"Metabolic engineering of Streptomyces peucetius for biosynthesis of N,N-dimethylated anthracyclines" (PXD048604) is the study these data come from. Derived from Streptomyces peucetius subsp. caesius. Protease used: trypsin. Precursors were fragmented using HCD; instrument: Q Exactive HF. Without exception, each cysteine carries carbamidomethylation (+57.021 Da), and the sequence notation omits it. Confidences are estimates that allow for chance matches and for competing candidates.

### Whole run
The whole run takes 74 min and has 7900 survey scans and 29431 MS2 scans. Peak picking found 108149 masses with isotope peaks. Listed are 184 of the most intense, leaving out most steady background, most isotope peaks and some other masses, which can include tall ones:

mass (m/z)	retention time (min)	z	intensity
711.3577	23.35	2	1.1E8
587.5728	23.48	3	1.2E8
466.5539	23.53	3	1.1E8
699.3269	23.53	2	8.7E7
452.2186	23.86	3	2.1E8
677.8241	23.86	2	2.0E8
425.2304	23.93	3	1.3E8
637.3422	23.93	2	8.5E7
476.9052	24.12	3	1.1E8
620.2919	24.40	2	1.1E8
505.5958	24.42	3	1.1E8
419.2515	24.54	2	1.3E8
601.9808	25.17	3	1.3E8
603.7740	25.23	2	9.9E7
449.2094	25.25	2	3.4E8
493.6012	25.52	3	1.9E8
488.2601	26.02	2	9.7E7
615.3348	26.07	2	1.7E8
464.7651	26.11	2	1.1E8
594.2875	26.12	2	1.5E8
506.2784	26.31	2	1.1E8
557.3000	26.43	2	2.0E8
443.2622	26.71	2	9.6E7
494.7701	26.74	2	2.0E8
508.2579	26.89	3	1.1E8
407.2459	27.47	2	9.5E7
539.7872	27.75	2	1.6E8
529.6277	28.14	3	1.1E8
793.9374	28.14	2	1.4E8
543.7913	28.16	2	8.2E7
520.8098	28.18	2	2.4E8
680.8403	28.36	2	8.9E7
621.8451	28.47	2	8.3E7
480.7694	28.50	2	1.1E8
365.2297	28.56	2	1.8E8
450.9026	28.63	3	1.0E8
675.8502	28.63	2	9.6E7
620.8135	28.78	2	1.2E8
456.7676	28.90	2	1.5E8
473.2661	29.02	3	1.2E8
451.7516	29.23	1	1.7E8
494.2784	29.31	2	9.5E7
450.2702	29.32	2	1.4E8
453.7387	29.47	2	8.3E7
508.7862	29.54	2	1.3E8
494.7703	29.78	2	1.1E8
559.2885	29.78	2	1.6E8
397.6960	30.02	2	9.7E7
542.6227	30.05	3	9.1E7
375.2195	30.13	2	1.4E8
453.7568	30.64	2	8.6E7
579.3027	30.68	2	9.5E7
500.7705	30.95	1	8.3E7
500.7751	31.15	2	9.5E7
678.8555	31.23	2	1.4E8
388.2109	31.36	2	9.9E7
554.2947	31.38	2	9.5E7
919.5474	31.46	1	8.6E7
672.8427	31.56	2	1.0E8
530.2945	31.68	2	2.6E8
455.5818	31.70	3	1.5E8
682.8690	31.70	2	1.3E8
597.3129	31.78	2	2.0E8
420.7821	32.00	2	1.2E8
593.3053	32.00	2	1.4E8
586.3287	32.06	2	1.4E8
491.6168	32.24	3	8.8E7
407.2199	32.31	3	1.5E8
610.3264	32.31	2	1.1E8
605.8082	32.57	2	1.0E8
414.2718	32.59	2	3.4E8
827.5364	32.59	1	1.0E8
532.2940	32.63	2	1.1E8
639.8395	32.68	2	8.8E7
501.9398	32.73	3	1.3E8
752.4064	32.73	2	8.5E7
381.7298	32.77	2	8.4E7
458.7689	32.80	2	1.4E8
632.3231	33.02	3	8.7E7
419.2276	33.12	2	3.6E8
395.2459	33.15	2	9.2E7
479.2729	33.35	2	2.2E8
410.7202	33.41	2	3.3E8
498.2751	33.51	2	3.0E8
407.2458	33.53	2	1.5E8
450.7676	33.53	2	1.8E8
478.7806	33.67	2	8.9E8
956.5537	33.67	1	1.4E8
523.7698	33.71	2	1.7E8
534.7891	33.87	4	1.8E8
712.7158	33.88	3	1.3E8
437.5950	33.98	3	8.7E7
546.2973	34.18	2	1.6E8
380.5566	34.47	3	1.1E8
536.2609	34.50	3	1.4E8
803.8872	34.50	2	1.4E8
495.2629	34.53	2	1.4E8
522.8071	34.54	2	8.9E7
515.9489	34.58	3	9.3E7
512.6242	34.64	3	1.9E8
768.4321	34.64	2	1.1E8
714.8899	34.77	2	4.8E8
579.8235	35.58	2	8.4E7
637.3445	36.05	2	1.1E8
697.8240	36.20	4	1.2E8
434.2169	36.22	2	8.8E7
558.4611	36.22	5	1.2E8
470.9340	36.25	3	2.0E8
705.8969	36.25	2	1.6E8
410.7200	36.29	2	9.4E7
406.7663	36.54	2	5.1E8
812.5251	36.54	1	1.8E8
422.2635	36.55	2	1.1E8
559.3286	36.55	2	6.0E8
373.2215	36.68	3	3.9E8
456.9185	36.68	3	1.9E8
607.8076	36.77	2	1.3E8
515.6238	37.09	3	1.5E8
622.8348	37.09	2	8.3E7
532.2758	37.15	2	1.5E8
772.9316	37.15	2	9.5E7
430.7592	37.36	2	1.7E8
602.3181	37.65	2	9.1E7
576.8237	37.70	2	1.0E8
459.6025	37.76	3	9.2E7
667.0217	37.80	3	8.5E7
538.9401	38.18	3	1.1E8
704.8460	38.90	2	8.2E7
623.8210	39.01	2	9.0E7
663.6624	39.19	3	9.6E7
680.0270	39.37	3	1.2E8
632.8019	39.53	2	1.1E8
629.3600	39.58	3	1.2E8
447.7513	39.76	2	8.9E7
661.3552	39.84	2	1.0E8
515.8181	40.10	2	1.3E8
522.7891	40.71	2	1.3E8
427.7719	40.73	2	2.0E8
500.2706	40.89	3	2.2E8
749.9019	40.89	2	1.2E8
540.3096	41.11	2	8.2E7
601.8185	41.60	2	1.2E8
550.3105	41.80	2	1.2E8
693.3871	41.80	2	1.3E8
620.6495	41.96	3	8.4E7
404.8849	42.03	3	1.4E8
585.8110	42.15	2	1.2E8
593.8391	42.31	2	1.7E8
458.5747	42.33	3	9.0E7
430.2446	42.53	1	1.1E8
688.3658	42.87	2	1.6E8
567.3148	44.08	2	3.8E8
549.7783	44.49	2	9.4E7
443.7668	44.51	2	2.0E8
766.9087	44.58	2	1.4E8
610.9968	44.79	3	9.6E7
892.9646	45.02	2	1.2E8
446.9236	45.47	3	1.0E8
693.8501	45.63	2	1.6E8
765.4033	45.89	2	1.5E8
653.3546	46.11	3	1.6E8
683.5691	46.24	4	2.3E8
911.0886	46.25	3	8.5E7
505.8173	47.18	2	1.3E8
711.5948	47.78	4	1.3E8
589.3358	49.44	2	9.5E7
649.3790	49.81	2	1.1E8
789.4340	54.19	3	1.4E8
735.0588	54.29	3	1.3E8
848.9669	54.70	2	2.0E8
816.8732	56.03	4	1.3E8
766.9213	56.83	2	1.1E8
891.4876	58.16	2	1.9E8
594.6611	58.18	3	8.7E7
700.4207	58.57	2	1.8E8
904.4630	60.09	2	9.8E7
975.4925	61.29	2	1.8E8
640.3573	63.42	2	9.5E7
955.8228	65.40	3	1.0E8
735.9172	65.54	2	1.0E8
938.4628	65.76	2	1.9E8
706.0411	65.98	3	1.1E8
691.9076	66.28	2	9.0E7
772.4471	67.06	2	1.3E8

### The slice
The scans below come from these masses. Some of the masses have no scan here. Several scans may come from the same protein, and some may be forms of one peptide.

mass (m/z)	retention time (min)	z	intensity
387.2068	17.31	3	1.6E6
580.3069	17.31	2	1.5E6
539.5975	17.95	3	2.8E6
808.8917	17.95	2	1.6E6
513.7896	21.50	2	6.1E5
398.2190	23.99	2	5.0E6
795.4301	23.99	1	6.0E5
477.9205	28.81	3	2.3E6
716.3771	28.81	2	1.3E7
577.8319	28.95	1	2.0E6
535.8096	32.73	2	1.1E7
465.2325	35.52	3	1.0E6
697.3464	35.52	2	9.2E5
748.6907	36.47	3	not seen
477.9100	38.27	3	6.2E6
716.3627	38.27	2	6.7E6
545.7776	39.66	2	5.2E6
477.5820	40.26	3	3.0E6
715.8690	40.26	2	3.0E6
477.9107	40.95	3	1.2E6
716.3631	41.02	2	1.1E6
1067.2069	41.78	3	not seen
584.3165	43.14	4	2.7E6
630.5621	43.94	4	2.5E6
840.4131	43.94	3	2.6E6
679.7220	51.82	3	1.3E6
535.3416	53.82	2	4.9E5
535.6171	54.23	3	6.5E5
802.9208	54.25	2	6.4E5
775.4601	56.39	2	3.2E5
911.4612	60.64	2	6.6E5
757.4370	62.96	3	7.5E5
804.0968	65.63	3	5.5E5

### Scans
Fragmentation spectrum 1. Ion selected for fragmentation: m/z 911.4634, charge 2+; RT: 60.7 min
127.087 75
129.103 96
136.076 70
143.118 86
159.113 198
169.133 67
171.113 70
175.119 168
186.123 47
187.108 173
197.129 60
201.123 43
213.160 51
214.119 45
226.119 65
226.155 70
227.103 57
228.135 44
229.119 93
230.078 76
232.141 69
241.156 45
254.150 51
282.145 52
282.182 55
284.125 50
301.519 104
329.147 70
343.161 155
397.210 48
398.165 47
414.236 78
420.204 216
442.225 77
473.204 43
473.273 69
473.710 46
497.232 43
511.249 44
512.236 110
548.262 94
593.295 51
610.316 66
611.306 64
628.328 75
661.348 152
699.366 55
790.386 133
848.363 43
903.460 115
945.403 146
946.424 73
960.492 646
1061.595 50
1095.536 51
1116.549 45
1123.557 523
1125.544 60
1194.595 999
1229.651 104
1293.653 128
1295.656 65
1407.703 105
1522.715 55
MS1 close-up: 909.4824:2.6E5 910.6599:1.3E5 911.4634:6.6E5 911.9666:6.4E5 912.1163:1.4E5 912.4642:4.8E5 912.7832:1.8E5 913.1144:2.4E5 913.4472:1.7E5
Assigned peaks: 136.076 (imm. Y); 143.118 (VA-CO internal); 159.113 (a2); 171.113 (VA internal); 175.119 (y1); 186.123 (NV-CO internal); 187.108 (b2); 201.123 (LD-CO internal); 213.160 (VL internal); 214.119 (NV internal); 229.119 (LD internal); 230.078 (DN internal); 232.141 (y2); 282.182 (b3-H2O); 329.147 (DNV internal); 343.161 (LDN internal); 397.210 (b4-H2O); 420.204 (y4); 511.249 (b5-H2O); 512.236 (b5-NH3); 548.262 (y5); 610.316 (b6-H2O); 611.306 (b6-NH3); 628.328 (b6); 661.348 (y6); 699.366 (b7); 790.386 (y7); 903.460 (y8); 960.492 (y9); 1123.557 (y10); 1194.595 (y11); 1293.653 (y12); 1407.703 (y13); 1522.715 (y14)
Candidates:
* SVLDNVAYGLEIQGMGR (confident, 99%)
Source protein: Glycine betaine/L-proline ABC transporter ATP-binding protein (OGH68_22455, A0ABY6IDD2)

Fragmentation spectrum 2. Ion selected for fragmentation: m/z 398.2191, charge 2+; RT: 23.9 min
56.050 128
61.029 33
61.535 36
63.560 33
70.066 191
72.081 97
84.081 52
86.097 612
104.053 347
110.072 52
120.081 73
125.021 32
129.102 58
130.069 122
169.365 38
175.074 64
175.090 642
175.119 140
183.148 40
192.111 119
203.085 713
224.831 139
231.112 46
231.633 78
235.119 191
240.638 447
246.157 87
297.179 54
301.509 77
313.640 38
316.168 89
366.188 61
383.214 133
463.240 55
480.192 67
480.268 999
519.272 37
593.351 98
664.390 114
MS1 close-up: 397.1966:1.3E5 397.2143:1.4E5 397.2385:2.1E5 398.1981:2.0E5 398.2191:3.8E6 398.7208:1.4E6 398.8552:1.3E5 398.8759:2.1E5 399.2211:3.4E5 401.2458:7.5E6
Assigned peaks: 70.066 (imm. P); 86.097 (imm. L/I); 104.053 (imm. M); 110.072 (imm. H); 175.090 (a2); 175.119 (y1); 203.085 (b2); 235.119 (PH internal); 240.638 (y4++); 246.157 (y2); 297.179 (y5++); 316.168 (b3); 366.188 (y3-NH3); 383.214 (y3); 463.240 (y4-NH3); 480.268 (y4); 593.351 (y5); 664.390 (y6)
Candidates:
* MALPHAR (confident, 99%)
Source protein: ATP-dependent Clp protease proteolytic subunit (clpP, A0ABY6I8N9)

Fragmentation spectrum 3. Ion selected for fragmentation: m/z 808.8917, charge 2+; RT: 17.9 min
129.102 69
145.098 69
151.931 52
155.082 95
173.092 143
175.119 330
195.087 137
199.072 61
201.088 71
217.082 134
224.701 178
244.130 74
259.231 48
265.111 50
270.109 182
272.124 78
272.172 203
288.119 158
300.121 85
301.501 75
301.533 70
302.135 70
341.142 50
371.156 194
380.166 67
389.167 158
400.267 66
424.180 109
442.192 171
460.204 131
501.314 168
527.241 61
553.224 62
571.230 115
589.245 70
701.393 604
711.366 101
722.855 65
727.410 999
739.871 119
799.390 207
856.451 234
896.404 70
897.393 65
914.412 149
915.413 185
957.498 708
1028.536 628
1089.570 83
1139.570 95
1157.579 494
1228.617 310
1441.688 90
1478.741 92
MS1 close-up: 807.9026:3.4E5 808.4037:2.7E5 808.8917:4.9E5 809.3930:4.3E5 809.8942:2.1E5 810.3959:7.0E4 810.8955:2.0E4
Assigned peaks: 145.098 (a2); 155.082 (b2-H2O); 173.092 (b2); 175.119 (y1); 199.072 (TD-H2O internal); 201.088 (AE internal); 217.082 (TD internal); 270.109 (b3-H2O); 272.124 (AEA internal); 272.172 (y2); 288.119 (b3); 302.135 (TAE internal); 371.156 (b4-H2O); 389.167 (b4); 400.267 (y3); 442.192 (b5-H2O); 460.204 (b5); 501.314 (y4); 571.230 (b6-H2O); 589.245 (b6); 722.855 (y13++); 727.410 (y6); 856.451 (y7); 957.498 (y8); 1028.536 (y9); 1139.570 (y10-H2O); 1157.579 (y10); 1228.617 (y11)
Candidates:
* ATDTAEATEPETKPR (confident, 99%)

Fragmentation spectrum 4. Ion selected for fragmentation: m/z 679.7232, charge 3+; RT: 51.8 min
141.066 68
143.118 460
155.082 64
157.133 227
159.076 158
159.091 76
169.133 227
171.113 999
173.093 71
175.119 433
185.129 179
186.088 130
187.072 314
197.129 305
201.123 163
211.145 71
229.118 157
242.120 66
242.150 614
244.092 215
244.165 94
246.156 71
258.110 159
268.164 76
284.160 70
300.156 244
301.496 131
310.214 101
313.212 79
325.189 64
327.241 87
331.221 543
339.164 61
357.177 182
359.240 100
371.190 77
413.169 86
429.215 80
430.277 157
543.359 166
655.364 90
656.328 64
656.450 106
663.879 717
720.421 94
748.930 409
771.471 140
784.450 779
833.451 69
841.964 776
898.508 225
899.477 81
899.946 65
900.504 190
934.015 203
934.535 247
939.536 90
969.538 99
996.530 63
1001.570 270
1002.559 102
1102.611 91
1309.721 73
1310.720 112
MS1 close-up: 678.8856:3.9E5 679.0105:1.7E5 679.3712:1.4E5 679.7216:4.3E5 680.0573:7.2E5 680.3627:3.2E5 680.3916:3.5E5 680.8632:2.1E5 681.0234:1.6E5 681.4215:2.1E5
Assigned peaks: 141.066 (TG-H2O internal); 143.118 (a2); 157.133 (AL-CO internal); 159.076 (TG internal); 169.133 (PV-CO internal); 171.113 (b2); 175.119 (y1); 185.129 (AL internal); 187.072 (DA internal); 197.129 (PV internal); 201.123 (VT internal); 211.145 (LP internal); 229.118 (LD internal); 242.150 (b3); 244.092 (DAG internal); 268.164 (GLP internal); 284.160 (PVS internal); 300.156 (ALD internal); 310.214 (LPV internal); 313.212 (y2-H2O); 331.221 (y2); 357.177 (QID internal); 655.364 (y12-NH3++); 663.879 (y12++); 720.421 (y13++); 748.930 (y14++); 784.450 (y15++); 833.451 (y16-NH3++); 841.964 (y16++); 898.508 (y17++); 969.538 (y19++); 1309.721 (y12-NH3); 1310.720 (y12-NH3 iso1)
Candidates:
* VAALDAGLPVSVTGVQIDRR (confident, 99%)

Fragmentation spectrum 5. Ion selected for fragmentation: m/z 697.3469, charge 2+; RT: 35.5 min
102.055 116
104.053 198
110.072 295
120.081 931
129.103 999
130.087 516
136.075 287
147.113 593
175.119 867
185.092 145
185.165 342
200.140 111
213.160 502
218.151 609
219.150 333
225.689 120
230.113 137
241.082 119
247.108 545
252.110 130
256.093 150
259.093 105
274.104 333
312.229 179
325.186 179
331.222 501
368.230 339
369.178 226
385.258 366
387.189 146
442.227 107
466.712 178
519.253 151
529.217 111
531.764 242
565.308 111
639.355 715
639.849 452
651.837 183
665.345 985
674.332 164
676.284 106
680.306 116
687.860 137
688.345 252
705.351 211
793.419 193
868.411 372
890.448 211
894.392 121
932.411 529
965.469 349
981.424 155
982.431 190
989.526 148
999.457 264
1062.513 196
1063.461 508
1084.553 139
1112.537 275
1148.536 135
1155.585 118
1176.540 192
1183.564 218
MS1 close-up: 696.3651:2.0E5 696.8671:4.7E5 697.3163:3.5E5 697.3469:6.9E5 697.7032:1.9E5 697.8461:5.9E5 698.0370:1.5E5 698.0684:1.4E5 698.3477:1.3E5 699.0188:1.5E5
Assigned peaks: 102.055 (imm. E); 104.053 (imm. M); 129.103 (y1-H2O); 130.087 (y1-NH3); 147.113 (y1); 200.140 (y2-H2O); 218.151 (y2); 466.712 (b7++); 665.345 (prec-CH4SO++); 674.332 (b5); 688.345 (prec-H2O++); 932.411 (b7); 999.457 (b8-CH4SO); 1063.461 (b8); 1112.537 (b9-CH4SO); 1176.540 (b9)
Candidates:
* M[+15.9949]REQLEEMLAK (confident, 99%)
Source protein: ATP-dependent Clp protease proteolytic subunit (clpP, A0ABY6I8N9)

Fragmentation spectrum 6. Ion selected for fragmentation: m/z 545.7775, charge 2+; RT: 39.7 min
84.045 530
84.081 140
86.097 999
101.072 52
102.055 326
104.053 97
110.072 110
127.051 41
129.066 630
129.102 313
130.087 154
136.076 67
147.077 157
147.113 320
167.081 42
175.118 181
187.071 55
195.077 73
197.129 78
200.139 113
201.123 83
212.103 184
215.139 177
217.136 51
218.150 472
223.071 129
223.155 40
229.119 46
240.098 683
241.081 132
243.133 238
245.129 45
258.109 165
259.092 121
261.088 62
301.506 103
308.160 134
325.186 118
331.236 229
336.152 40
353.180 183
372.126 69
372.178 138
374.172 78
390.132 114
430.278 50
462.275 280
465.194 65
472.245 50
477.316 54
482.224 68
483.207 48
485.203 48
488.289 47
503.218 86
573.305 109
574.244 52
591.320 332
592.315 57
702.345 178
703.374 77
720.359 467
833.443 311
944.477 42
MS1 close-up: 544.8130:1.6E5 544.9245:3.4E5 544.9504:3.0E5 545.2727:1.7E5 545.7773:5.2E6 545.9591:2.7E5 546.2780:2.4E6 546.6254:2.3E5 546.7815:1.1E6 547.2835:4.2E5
Assigned peaks: 84.045 (imm. E-H2O); 84.081 (imm. K-NH3); 86.097 (imm. L/I); 101.072 (imm. Q); 102.055 (a1); 104.053 (imm. M); 129.102 (y1-H2O); 130.087 (y1-NH3); 147.113 (y1); 200.139 (y2-H2O); 201.123 (y2-NH3); 215.139 (LE-CO internal); 218.150 (y2); 240.098 (b2-H2O); 241.081 (b2-NH3); 243.133 (LE internal); 258.109 (b2); 259.092 (EE internal); 261.088 (EM internal); 331.236 (y3); 353.180 (b3-H2O); 372.178 (LEE internal); 374.172 (EML internal); 390.132 (EEM internal); 462.275 (y4); 472.245 (y8-H2O++); 482.224 (b4-H2O); 483.207 (b4-NH3); 503.218 (LEEM internal); 573.305 (y5-H2O); 591.320 (y5); 702.345 (y6-H2O); 720.359 (y6); 833.443 (y7); 944.477 (y8-NH3)
Candidates:
* EQLEEMLAK (confident, 99%)
Source protein: ATP-dependent Clp protease proteolytic subunit (clpP, A0ABY6I8N9)

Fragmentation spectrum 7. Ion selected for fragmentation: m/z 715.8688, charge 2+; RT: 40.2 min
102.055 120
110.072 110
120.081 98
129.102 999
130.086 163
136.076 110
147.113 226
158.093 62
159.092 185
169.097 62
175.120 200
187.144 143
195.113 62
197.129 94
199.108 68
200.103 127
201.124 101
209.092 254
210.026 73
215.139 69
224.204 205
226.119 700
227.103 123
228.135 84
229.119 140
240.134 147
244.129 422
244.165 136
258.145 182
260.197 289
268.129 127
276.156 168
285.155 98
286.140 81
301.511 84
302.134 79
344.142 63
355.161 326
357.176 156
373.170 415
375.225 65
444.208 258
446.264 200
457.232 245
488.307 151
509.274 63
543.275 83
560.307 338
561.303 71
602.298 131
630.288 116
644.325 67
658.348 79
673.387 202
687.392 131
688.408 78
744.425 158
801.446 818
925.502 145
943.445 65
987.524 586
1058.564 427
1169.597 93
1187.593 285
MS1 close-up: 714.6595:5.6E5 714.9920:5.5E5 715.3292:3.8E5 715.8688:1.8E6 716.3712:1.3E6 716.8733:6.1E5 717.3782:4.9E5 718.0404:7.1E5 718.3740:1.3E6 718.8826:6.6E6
Assigned peaks: 102.055 (imm. E); 129.102 (y1-H2O); 130.086 (y1-NH3); 147.113 (y1); 159.092 (imm. W); 226.119 (b2-H2O); 227.103 (b2-NH3); 228.135 (IN internal); 244.129 (b2); 258.145 (y2-H2O); 276.156 (y2); 285.155 (ING internal); 355.161 (b3-H2O); 373.170 (b3); 444.208 (b4); 446.264 (y4); 543.275 (y5-NH3); 560.307 (y5); 602.298 (a5); 630.288 (b5); 658.348 (y12++); 673.387 (y6); 744.425 (y7); 801.446 (y8); 987.524 (y9); 1058.564 (y10); 1169.597 (y11-H2O)
Candidates:
* DKEAWGAINGLEK (confident, 99%)

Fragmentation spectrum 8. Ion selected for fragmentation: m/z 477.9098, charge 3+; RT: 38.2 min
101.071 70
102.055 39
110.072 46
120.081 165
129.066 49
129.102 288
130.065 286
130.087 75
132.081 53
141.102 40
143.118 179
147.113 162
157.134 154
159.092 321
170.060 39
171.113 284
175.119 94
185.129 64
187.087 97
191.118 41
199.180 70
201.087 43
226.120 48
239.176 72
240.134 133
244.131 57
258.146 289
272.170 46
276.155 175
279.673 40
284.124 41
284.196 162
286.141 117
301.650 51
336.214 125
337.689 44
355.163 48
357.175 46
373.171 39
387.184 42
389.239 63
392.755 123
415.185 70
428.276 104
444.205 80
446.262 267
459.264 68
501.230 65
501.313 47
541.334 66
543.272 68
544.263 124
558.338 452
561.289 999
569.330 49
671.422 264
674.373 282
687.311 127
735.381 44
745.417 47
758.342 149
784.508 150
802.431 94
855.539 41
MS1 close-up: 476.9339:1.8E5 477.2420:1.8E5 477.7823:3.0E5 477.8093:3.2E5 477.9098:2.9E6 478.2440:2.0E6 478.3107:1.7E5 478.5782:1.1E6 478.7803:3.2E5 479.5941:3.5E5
Against scan 7, the neutral mass is about 0.98 Da heavier. The peaks in common include scan 7's b2, b3, b4, y1, y2 and y4. Moved by the same mass: that scan's y5 to 561.289, y6 to 674.373, y7 to 745.417, y8 to 802.431.
Assigned peaks: 101.071 (GA-CO internal); 102.055 (imm. E); 129.066 (GA internal); 129.102 (y1-H2O); 130.087 (y1-NH3); 143.118 (GL-CO internal); 147.113 (y1); 157.134 (AI-CO internal); 159.092 (imm. W); 171.113 (GL internal); 185.129 (AI internal); 187.087 (b3++); 201.087 (EA internal); 226.120 (b2-H2O); 244.131 (b2); 258.146 (y2-H2O); 276.155 (y2); 286.141 (IN[+0.9840]G internal); 337.689 (y6++); 355.163 (b3-H2O); 357.175 (GAIN[+0.9840] internal); 373.171 (b3); 389.239 (y3); 415.185 (N[+0.9840]GLE internal); 444.205 (b4); 446.262 (y4); 543.272 (y5-H2O); 544.263 (y5-NH3); 561.289 (y5); 674.373 (y6); 687.311 (b6); 745.417 (y7); 758.342 (b7); 802.431 (y8)
Candidates:
* DKEAWGAIN[+0.9840]GLEK (confident, 99%)

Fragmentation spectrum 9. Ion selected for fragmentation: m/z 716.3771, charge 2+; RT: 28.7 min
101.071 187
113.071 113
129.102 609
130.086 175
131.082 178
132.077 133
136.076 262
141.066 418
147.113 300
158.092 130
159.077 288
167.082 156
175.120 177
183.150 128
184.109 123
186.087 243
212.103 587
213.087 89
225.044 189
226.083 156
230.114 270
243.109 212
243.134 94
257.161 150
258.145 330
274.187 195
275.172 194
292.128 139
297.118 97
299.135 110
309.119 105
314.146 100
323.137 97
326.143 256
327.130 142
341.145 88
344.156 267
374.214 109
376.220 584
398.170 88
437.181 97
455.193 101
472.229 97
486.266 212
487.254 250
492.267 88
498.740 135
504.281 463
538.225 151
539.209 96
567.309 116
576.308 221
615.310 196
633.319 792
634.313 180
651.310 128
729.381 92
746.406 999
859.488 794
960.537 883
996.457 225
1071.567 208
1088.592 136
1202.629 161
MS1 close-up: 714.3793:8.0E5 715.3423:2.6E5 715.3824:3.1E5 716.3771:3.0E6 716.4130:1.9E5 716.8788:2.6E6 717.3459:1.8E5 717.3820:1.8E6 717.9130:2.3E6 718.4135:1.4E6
Assigned peaks: 101.071 (imm. Q); 129.102 (y1-H2O); 130.086 (y1-NH3); 131.082 (a2); 141.066 (b2-H2O); 147.113 (y1); 158.092 (AN-CO internal); 159.077 (b2); 186.087 (AN internal); 212.103 (b3-H2O); 230.114 (b3); 243.109 (NQ internal); 243.134 (LE internal); 257.161 (y2-H2O); 258.145 (y2-NH3); 275.172 (y2); 314.146 (ANQ internal); 326.143 (b4-H2O); 327.130 (b4-NH3); 344.156 (b4); 376.220 (y3); 455.193 (b5-NH3); 486.266 (y4-H2O); 487.254 (y4-NH3); 504.281 (y4); 615.310 (y5-H2O); 633.319 (y5); 729.381 (y6-NH3); 746.406 (y6); 859.488 (y7); 960.537 (y8); 1071.567 (y9-NH3); 1088.592 (y9); 1202.629 (y10)
Candidates:
* GTANQTLLEQTQK (confident, 99%)

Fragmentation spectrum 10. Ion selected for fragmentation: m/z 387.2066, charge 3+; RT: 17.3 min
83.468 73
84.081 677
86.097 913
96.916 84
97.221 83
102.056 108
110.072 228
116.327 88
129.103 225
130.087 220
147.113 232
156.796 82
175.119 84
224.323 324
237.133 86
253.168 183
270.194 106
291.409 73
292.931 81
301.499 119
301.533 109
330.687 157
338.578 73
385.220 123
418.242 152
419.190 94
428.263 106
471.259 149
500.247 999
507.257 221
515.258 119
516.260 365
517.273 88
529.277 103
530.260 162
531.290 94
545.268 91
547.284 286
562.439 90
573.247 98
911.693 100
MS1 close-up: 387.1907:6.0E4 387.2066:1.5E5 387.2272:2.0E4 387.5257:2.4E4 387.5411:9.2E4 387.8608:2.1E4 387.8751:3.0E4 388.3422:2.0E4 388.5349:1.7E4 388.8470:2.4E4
Assigned peaks: 84.081 (imm. K-NH3); 86.097 (imm. L/I); 102.056 (imm. E); 129.103 (y1-H2O); 130.087 (y1-NH3); 147.113 (y1); 253.168 (b2-NH3); 270.194 (b2); 330.687 (y5++); 385.220 (b3); 418.242 (y3); 500.247 (b4); 507.257 (b8++); 529.277 (y4-H2O); 530.260 (y4-NH3); 547.284 (y4)
Candidates:
* IRDDIERDK (confident, 99%)
Source protein: ATP-dependent Clp protease proteolytic subunit (clpP, A0ABY6I8N9)

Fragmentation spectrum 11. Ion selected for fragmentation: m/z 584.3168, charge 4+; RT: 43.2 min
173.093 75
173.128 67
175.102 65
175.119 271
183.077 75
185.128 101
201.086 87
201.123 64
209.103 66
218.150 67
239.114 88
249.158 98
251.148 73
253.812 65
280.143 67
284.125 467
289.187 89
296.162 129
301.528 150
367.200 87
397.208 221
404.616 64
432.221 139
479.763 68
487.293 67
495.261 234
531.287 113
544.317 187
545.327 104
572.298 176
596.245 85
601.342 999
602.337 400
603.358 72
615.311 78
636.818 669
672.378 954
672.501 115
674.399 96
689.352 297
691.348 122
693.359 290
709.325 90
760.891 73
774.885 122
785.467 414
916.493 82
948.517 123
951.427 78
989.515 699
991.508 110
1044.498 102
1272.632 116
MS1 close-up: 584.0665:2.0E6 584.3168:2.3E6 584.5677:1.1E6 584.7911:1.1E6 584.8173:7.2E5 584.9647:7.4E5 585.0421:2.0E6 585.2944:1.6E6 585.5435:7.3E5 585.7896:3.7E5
Assigned peaks: 173.093 (AE-CO internal); 175.119 (y1); 183.077 (AE-H2O internal); 185.128 (IA internal); 201.086 (AE internal); 251.148 (b2); 284.125 (GEP internal); 397.208 (PVAE internal); 487.293 (y4); 495.261 (b9++); 544.317 (y5); 572.298 (b11++); 601.342 (y6); 636.818 (b12++); 672.378 (y7); 674.399 (b6); 693.359 (b13++); 774.885 (b14++); 785.467 (y8); 948.517 (y9); 989.515 (b9); 1272.632 (b12)
Candidates:
* HLRPVAEGEPGELYIAGGQLAR isolated at M+1 (confident, 99%)

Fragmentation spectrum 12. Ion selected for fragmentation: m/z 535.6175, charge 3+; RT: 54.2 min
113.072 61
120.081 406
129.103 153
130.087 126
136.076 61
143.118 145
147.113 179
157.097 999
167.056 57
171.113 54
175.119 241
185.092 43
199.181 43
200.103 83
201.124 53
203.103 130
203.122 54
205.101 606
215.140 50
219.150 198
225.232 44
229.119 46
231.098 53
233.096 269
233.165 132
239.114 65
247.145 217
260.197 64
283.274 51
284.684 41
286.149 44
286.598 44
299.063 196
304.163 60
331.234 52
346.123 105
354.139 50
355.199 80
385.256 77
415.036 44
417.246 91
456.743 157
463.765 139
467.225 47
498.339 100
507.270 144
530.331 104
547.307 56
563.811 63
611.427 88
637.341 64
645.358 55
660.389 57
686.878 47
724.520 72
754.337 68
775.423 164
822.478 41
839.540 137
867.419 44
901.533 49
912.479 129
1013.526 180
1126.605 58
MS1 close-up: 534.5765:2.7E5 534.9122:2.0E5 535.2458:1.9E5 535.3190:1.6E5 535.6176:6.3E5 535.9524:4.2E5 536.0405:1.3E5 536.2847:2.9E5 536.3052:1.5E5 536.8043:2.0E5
Assigned peaks: 120.081 (imm. F); 129.103 (y1-H2O); 130.087 (y1-NH3); 147.113 (y1); 205.101 (a2); 233.096 (b2); 260.197 (y2); 331.234 (y3); 354.139 (THD internal); 456.743 (y8++); 467.225 (ITHD internal); 507.270 (y9++); 547.307 (y5); 563.811 (y10++); 637.341 (y11++); 660.389 (y6); 686.878 (y12++); 775.423 (y7); 912.479 (y8); 1013.526 (y9); 1126.605 (y10)
Candidates:
* TMVFITHDLSEALK (confident, 99%)
Source protein: Glycine betaine/L-proline ABC transporter ATP-binding protein (OGH68_22455, A0ABY6IDD2)

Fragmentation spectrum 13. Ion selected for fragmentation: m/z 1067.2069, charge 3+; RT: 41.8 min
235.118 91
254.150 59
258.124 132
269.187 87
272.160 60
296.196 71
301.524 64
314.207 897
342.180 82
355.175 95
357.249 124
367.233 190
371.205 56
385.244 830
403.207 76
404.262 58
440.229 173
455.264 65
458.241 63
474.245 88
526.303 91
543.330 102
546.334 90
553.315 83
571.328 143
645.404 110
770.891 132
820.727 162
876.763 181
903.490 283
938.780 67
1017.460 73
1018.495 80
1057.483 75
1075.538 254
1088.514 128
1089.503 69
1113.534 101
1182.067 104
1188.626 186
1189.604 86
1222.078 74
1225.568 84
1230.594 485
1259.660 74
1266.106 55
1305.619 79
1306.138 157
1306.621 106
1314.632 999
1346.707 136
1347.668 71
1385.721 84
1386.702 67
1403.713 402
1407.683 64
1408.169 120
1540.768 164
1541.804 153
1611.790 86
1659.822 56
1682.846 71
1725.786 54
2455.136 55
Assigned peaks: none made
Candidates: unidentified

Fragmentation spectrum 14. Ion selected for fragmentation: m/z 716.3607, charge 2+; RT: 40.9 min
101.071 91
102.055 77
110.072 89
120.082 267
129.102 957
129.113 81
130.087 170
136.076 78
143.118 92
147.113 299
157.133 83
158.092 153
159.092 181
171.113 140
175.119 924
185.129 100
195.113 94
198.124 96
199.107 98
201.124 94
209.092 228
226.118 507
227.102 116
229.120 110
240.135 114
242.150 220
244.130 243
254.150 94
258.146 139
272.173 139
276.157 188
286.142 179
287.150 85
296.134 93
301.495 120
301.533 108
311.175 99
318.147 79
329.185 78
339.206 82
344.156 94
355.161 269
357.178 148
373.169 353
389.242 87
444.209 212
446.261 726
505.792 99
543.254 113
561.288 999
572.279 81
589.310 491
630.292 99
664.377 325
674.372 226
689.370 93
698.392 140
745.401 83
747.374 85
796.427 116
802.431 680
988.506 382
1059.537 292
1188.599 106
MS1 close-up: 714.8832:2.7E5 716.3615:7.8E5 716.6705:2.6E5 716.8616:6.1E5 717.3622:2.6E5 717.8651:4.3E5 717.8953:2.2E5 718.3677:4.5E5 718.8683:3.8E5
The same neutral mass as scan 8, at another charge, but 3 min later. The peaks in common include scan 8's y1, y2, y3, y4, y5, y6, y7 and y8.
Assigned peaks: 102.055 (imm. E); 129.102 (y1-H2O); 130.087 (y1-NH3); 143.118 (GL-CO internal); 147.113 (y1); 157.133 (AI-CO internal); 159.092 (imm. W); 171.113 (GL internal); 185.129 (AI internal); 201.124 (IN[+0.9840]-CO internal); 226.118 (b2-H2O); 227.102 (b2-NH3); 229.120 (IN[+0.9840] internal); 242.150 (GAI internal); 244.130 (b2); 258.146 (y2-H2O); 276.157 (y2); 286.142 (IN[+0.9840]G internal); 329.185 (KEA internal); 344.156 (b6++); 355.161 (b3-H2O); 357.178 (GAIN[+0.9840] internal); 373.169 (b3); 389.242 (y3); 444.209 (b4); 446.261 (y4); 561.288 (y5); 630.292 (b5); 674.372 (y6); 745.401 (y7); 802.431 (y8); 988.506 (y9); 1059.537 (y10); 1188.599 (y11)
Candidates:
* DKEAWGAIN[+0.9840]GLEK (confident, 99%)

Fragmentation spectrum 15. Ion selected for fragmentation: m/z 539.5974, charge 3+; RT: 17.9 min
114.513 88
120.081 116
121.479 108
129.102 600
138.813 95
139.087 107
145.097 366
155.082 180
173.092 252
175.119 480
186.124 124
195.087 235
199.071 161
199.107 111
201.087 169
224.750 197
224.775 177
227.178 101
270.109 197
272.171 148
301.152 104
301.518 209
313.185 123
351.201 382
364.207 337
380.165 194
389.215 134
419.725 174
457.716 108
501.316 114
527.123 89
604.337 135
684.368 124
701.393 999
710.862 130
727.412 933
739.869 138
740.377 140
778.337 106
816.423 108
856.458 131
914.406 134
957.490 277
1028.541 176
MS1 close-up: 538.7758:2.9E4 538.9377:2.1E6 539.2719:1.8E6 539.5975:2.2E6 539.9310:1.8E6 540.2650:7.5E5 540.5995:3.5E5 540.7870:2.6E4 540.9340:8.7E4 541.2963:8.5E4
Same neutral mass as scan 3, at another charge and at about the same time. The peaks in common include scan 3's b2, y1, y2, y4, y6, y7, y8 and y9.
Assigned peaks: 145.097 (a2); 155.082 (b2-H2O); 173.092 (b2); 175.119 (y1); 270.109 (b3-H2O); 272.171 (y2); 364.207 (y6++); 419.725 (y7-H2O++); 501.316 (y4); 727.412 (y6); 856.458 (y7); 957.490 (y8); 1028.541 (y9)
Candidates:
* ATDTAEATEPETKPR (confident, 99%)

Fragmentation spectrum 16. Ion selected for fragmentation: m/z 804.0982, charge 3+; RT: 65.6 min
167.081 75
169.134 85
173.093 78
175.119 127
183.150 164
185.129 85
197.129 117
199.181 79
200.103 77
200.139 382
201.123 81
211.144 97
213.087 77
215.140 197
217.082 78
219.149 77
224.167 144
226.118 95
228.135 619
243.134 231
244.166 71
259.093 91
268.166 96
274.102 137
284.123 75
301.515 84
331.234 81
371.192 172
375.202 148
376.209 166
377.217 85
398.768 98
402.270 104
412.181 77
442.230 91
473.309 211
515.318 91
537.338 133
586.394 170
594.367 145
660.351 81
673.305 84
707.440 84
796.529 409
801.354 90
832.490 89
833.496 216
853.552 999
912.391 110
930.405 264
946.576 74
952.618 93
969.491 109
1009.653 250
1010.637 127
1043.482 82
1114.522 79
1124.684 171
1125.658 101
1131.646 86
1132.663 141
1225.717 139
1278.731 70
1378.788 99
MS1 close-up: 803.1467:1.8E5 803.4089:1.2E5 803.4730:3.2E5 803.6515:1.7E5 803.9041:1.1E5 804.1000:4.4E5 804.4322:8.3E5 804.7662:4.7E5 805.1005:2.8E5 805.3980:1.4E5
Assigned peaks: 173.093 (AT internal); 183.150 (PI-CO internal); 185.129 (LA internal); 200.103 (QA internal); 211.144 (PI internal); 215.140 (a2); 217.082 (TD internal); 243.134 (b2); 259.093 (EE internal); 268.166 (GPI internal); 274.102 (TDG internal); 331.234 (y3); 371.192 (b3); 398.768 (y8++); 402.270 (y4); 442.230 (b4); 473.309 (y5); 537.338 (PIIAAA internal); 586.394 (y6); 796.529 (y8); 853.552 (y9); 912.391 (b8-H2O); 930.405 (b8); 952.618 (y10); 1043.482 (b9); 1114.522 (b10); 1225.717 (y13); 1278.731 (y14-H2O)
Candidates:
* IEQATEEELAATDGVGPIIAAALK (confident, 99%)

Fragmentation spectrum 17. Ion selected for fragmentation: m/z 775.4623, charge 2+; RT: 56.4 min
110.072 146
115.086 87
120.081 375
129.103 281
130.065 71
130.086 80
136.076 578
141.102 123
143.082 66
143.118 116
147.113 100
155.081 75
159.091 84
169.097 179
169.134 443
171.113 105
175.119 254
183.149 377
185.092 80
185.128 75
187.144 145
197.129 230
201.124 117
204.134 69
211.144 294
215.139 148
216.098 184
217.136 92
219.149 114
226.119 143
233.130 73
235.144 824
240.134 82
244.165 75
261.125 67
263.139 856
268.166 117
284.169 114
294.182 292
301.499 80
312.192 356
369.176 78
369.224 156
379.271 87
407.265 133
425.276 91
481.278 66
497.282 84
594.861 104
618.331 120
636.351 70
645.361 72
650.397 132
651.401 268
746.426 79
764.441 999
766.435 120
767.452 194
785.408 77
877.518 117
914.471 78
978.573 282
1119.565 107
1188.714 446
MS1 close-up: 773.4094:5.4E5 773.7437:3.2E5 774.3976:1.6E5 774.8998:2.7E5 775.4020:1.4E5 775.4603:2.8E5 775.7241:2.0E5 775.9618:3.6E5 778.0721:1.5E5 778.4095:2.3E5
Assigned peaks: 110.072 (imm. H); 129.103 (y1-H2O); 130.086 (y1-NH3); 136.076 (imm. Y); 147.113 (y1); 235.144 (a2); 263.139 (b2); 268.166 (LPG internal); 284.169 (y2); 294.182 (PLT-H2O internal); 312.192 (PLT internal); 425.276 (PLTL internal); 481.278 (y10-NH3++); 497.282 (y5); 594.861 (y12++); 764.441 (y8); 877.518 (y9); 978.573 (y10); 1188.714 (y12)
Candidates:
* VYVPLTLPGLAAAHK (confident, 99%)
Source protein: Uncharacterized protein (OGH68_13630, A0ABY6I605)

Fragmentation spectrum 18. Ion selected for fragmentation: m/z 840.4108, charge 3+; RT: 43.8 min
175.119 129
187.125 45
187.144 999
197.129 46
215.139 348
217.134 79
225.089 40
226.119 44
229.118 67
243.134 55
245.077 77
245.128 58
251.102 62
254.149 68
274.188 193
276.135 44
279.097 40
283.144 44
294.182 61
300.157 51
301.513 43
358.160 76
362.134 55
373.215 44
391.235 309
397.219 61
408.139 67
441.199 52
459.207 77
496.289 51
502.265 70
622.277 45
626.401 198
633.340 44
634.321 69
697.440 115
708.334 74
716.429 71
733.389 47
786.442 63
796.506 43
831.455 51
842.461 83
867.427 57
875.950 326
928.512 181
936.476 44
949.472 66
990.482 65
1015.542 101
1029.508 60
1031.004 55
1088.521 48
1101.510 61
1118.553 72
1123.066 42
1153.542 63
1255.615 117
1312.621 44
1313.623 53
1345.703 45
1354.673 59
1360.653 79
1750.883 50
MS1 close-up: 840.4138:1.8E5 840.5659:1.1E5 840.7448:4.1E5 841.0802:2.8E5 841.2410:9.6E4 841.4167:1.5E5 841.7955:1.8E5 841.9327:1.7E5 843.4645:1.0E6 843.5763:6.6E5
Assigned peaks: 175.119 (y1); 229.118 (b2); 274.188 (y2); 300.157 (b3); 716.429 (y6); 831.455 (y7); 928.512 (y8); 1015.542 (y9); 1101.510 (y21-H2O++)
Candidates:
* LDATPSGTTCTPSSQSPDLTLDVR (fairly confident, 90%)

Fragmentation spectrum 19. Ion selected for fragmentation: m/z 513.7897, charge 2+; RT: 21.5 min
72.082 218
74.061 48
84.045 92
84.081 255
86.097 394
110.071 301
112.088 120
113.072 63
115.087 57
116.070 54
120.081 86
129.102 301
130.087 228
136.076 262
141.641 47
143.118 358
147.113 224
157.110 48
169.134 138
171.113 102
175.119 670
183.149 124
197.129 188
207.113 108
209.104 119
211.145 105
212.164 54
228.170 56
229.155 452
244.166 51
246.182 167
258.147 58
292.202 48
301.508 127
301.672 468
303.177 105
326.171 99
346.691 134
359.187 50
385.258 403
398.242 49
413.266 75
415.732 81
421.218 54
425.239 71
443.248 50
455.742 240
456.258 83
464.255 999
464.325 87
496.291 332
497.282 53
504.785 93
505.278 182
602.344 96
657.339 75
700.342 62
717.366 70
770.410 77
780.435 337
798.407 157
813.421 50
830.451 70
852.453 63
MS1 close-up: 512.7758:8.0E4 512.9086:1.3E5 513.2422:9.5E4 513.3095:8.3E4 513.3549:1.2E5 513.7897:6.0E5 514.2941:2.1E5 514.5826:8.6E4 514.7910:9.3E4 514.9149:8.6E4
Assigned peaks: 72.082 (imm. V); 84.045 (imm. E-H2O); 86.097 (imm. L/I); 112.088 (imm. R-NH3); 157.110 (y1-H2O); 169.134 (a2); 175.119 (y1); 183.149 (PL-CO internal); 197.129 (b2); 211.145 (PL internal); 292.202 (b3-H2O); 301.672 (y5++); 326.171 (PLD internal); 359.187 (y6++); 415.732 (y7++); 425.239 (b4); 455.742 (y8-NH3++); 464.255 (y8++); 504.785 (prec-H2O++); 505.278 (prec-NH3++); 602.344 (y5); 700.342 (y6-NH3); 717.366 (y6); 813.421 (y7-NH3); 830.451 (y7); 852.453 (b8)
Candidates:
* VPLDEAARR (fairly confident, 95%)

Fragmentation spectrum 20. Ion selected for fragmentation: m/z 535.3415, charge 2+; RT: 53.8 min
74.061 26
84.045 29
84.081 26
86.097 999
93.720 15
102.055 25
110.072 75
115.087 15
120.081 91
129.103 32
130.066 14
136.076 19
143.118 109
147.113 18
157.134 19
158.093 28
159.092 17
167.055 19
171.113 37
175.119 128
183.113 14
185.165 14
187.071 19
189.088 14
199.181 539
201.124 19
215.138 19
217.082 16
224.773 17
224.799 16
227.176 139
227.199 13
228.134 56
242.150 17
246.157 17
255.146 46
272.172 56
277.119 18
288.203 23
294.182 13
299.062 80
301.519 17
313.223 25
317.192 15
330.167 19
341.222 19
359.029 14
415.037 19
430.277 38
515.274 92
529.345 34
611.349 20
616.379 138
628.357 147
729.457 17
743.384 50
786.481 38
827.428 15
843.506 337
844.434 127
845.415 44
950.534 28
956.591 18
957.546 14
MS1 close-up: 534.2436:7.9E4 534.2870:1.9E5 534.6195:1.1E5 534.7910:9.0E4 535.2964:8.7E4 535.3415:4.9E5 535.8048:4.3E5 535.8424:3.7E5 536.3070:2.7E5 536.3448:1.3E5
Assigned peaks: 86.097 (imm. L/I); 143.118 (LG-CO internal); 158.093 (y1-NH3); 171.113 (LG internal); 175.119 (y1); 183.113 (LS-H2O internal); 199.181 (a2); 201.124 (LS internal); 227.176 (b2); 228.134 (LGG internal); 246.157 (y2); 313.223 (a4); 317.192 (y3); 341.222 (b4); 430.277 (y4); 529.345 (y5); 616.379 (y6); 729.457 (y7); 786.481 (y8); 843.506 (y9); 956.591 (y10)
Candidates:
* LLGGLSVLAAR (confident, 99%)
Probable co-eluting peptide: LLTDLGWPR (2+), giving 272.172 (y2); 515.274 (y4); 628.357 (y5); 743.384 (y6); 844.434 (y7)

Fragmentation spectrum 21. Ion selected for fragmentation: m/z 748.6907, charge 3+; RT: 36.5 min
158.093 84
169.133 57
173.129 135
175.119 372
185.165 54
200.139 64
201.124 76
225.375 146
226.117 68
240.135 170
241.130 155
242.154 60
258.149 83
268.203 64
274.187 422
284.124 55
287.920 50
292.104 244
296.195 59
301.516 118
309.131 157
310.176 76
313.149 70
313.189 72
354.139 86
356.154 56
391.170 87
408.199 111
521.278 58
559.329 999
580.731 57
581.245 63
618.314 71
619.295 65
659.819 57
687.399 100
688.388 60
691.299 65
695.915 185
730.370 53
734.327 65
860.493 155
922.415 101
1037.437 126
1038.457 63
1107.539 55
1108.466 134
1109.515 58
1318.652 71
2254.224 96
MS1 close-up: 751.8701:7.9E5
Assigned peaks: none made
Candidates: unknown

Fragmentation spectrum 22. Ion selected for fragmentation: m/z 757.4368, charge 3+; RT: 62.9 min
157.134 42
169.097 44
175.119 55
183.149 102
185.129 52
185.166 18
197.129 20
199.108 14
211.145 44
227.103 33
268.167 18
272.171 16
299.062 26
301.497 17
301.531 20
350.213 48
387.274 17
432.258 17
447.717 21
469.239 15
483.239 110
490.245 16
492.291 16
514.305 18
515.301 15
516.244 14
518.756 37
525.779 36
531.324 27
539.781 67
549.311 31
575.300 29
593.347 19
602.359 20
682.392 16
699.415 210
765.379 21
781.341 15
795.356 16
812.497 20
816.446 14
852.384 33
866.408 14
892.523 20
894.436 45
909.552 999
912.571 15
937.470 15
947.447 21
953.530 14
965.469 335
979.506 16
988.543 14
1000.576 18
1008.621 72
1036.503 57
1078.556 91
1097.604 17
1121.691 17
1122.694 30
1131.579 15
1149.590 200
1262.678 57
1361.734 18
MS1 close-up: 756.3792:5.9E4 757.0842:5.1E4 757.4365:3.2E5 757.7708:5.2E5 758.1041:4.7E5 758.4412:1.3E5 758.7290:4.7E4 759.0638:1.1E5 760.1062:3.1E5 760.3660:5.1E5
Assigned peaks: 157.134 (a2); 169.097 (PA internal); 175.119 (y1); 183.149 (PL-CO internal); 185.129 (b2); 197.129 (VP internal); 211.145 (PL internal); 268.167 (PAV internal); 350.213 (y7++); 432.258 (y4); 447.717 (b9++); 483.239 (b10++); 492.291 (b5); 514.305 (y5-NH3); 531.324 (y5); 539.781 (b11++); 575.300 (b12++); 593.347 (b6); 602.359 (y6); 682.392 (y7-NH3); 699.415 (y7); 765.379 (b8); 812.497 (y8); 892.523 (y9-NH3); 894.436 (b9); 909.552 (y9); 937.470 (a10); 947.447 (b10-H2O); 965.469 (b10); 1008.621 (y10); 1078.556 (b11); 1121.691 (y11); 1131.579 (b12-H2O); 1149.590 (b12); 1262.678 (b13); 1361.734 (b14)
Candidates:
* IAVAHTGDEAIALVPLPAVSLGR (confident, 99%)

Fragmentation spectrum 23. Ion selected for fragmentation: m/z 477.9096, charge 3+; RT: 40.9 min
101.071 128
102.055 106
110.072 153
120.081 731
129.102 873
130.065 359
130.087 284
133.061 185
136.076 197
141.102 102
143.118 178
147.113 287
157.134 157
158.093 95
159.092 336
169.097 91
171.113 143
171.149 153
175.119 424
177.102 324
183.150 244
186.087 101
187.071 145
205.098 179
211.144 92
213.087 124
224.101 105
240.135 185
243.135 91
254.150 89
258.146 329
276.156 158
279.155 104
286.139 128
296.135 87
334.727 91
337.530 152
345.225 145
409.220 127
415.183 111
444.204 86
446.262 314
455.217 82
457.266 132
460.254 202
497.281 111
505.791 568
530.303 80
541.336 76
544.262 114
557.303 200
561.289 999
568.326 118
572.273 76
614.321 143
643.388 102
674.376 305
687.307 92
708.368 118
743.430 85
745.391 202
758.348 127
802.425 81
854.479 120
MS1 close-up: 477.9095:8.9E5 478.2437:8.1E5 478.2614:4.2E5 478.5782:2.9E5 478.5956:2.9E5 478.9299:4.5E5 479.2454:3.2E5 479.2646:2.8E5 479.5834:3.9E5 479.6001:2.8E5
The same neutral mass as scan 14, in a different charge state and at about the same time. Recurring here: that scan's y1, y2, y4, y5, y6 and y8.
Assigned peaks: 102.055 (imm. E); 129.102 (y1-H2O); 130.087 (y1-NH3); 147.113 (y1); 159.092 (imm. W); 258.146 (y2-H2O); 276.156 (y2); 286.139 (IN[+0.9840]G internal); 415.183 (N[+0.9840]GLE internal); 446.262 (y4); 544.262 (y5-NH3); 561.289 (y5); 674.376 (y6); 687.307 (b6); 758.348 (b7); 802.425 (y8)
Candidates:
* DKEAWGAIN[+0.9840]GLEK (confident, 99%)

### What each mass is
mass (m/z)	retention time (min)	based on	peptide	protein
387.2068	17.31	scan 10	IRDDIERDK	clpP
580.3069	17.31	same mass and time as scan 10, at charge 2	IRDDIERDK	clpP
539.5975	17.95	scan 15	ATDTAEATEPETKPR	-
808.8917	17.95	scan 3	ATDTAEATEPETKPR	-
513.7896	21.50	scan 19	VPLDEAARR	-
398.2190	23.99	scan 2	MALPHAR	clpP
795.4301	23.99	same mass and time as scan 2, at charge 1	MALPHAR	clpP
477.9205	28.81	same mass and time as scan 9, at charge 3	GTANQTLLEQTQK	-
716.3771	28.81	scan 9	GTANQTLLEQTQK	-
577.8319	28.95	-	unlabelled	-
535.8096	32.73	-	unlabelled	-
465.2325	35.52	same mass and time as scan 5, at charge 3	M[+15.9949]REQLEEMLAK	clpP
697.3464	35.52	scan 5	M[+15.9949]REQLEEMLAK	clpP
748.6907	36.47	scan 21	unlabelled	-
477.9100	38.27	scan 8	DKEAWGAIN[+0.9840]GLEK	-
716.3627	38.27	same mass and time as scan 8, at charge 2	DKEAWGAIN[+0.9840]GLEK	-
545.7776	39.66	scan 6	EQLEEMLAK	clpP
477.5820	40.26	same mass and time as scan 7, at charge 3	DKEAWGAINGLEK	-
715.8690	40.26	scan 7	DKEAWGAINGLEK	-
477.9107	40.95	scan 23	DKEAWGAIN[+0.9840]GLEK	-
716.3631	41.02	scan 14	DKEAWGAIN[+0.9840]GLEK	-
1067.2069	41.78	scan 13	unlabelled	-
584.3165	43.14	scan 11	HLRPVAEGEPGELYIAGGQLAR isolated at M+1	-
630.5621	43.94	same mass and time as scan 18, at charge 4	LDATPSGTTCTPSSQSPDLTLDVR	-
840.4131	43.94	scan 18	LDATPSGTTCTPSSQSPDLTLDVR	-
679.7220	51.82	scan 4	VAALDAGLPVSVTGVQIDRR	-
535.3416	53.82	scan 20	LLGGLSVLAAR	-
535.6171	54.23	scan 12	TMVFITHDLSEALK	Glycine betaine/L-proline ABC transporter ATP-binding protein (A0ABY6IDD2)
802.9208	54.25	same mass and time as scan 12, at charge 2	TMVFITHDLSEALK	Glycine betaine/L-proline ABC transporter ATP-binding protein (A0ABY6IDD2)
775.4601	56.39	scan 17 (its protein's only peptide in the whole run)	VYVPLTLPGLAAAHK	Uncharacterized protein (A0ABY6I605) (rests on one peptide)
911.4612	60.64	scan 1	SVLDNVAYGLEIQGMGR	Glycine betaine/L-proline ABC transporter ATP-binding protein (A0ABY6IDD2)
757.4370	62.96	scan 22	IAVAHTGDEAIALVPLPAVSLGR	-
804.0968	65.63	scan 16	IEQATEEELAATDGVGPIIAAALK	-

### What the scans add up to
- Scans 1 and 12: 2 peptides of Glycine betaine/L-proline ABC transporter ATP-binding protein (OGH68_22455, A0ABY6IDD2). These scans cover residues 186-202 and 281-294 of its 410 residues.
- Scans 2, 5, 6 and 10: 4 peptides of ATP-dependent Clp protease proteolytic subunit (clpP, A0ABY6I8N9). These scans cover residues 135-141, 169-179 and 188-196 of its 224 residues.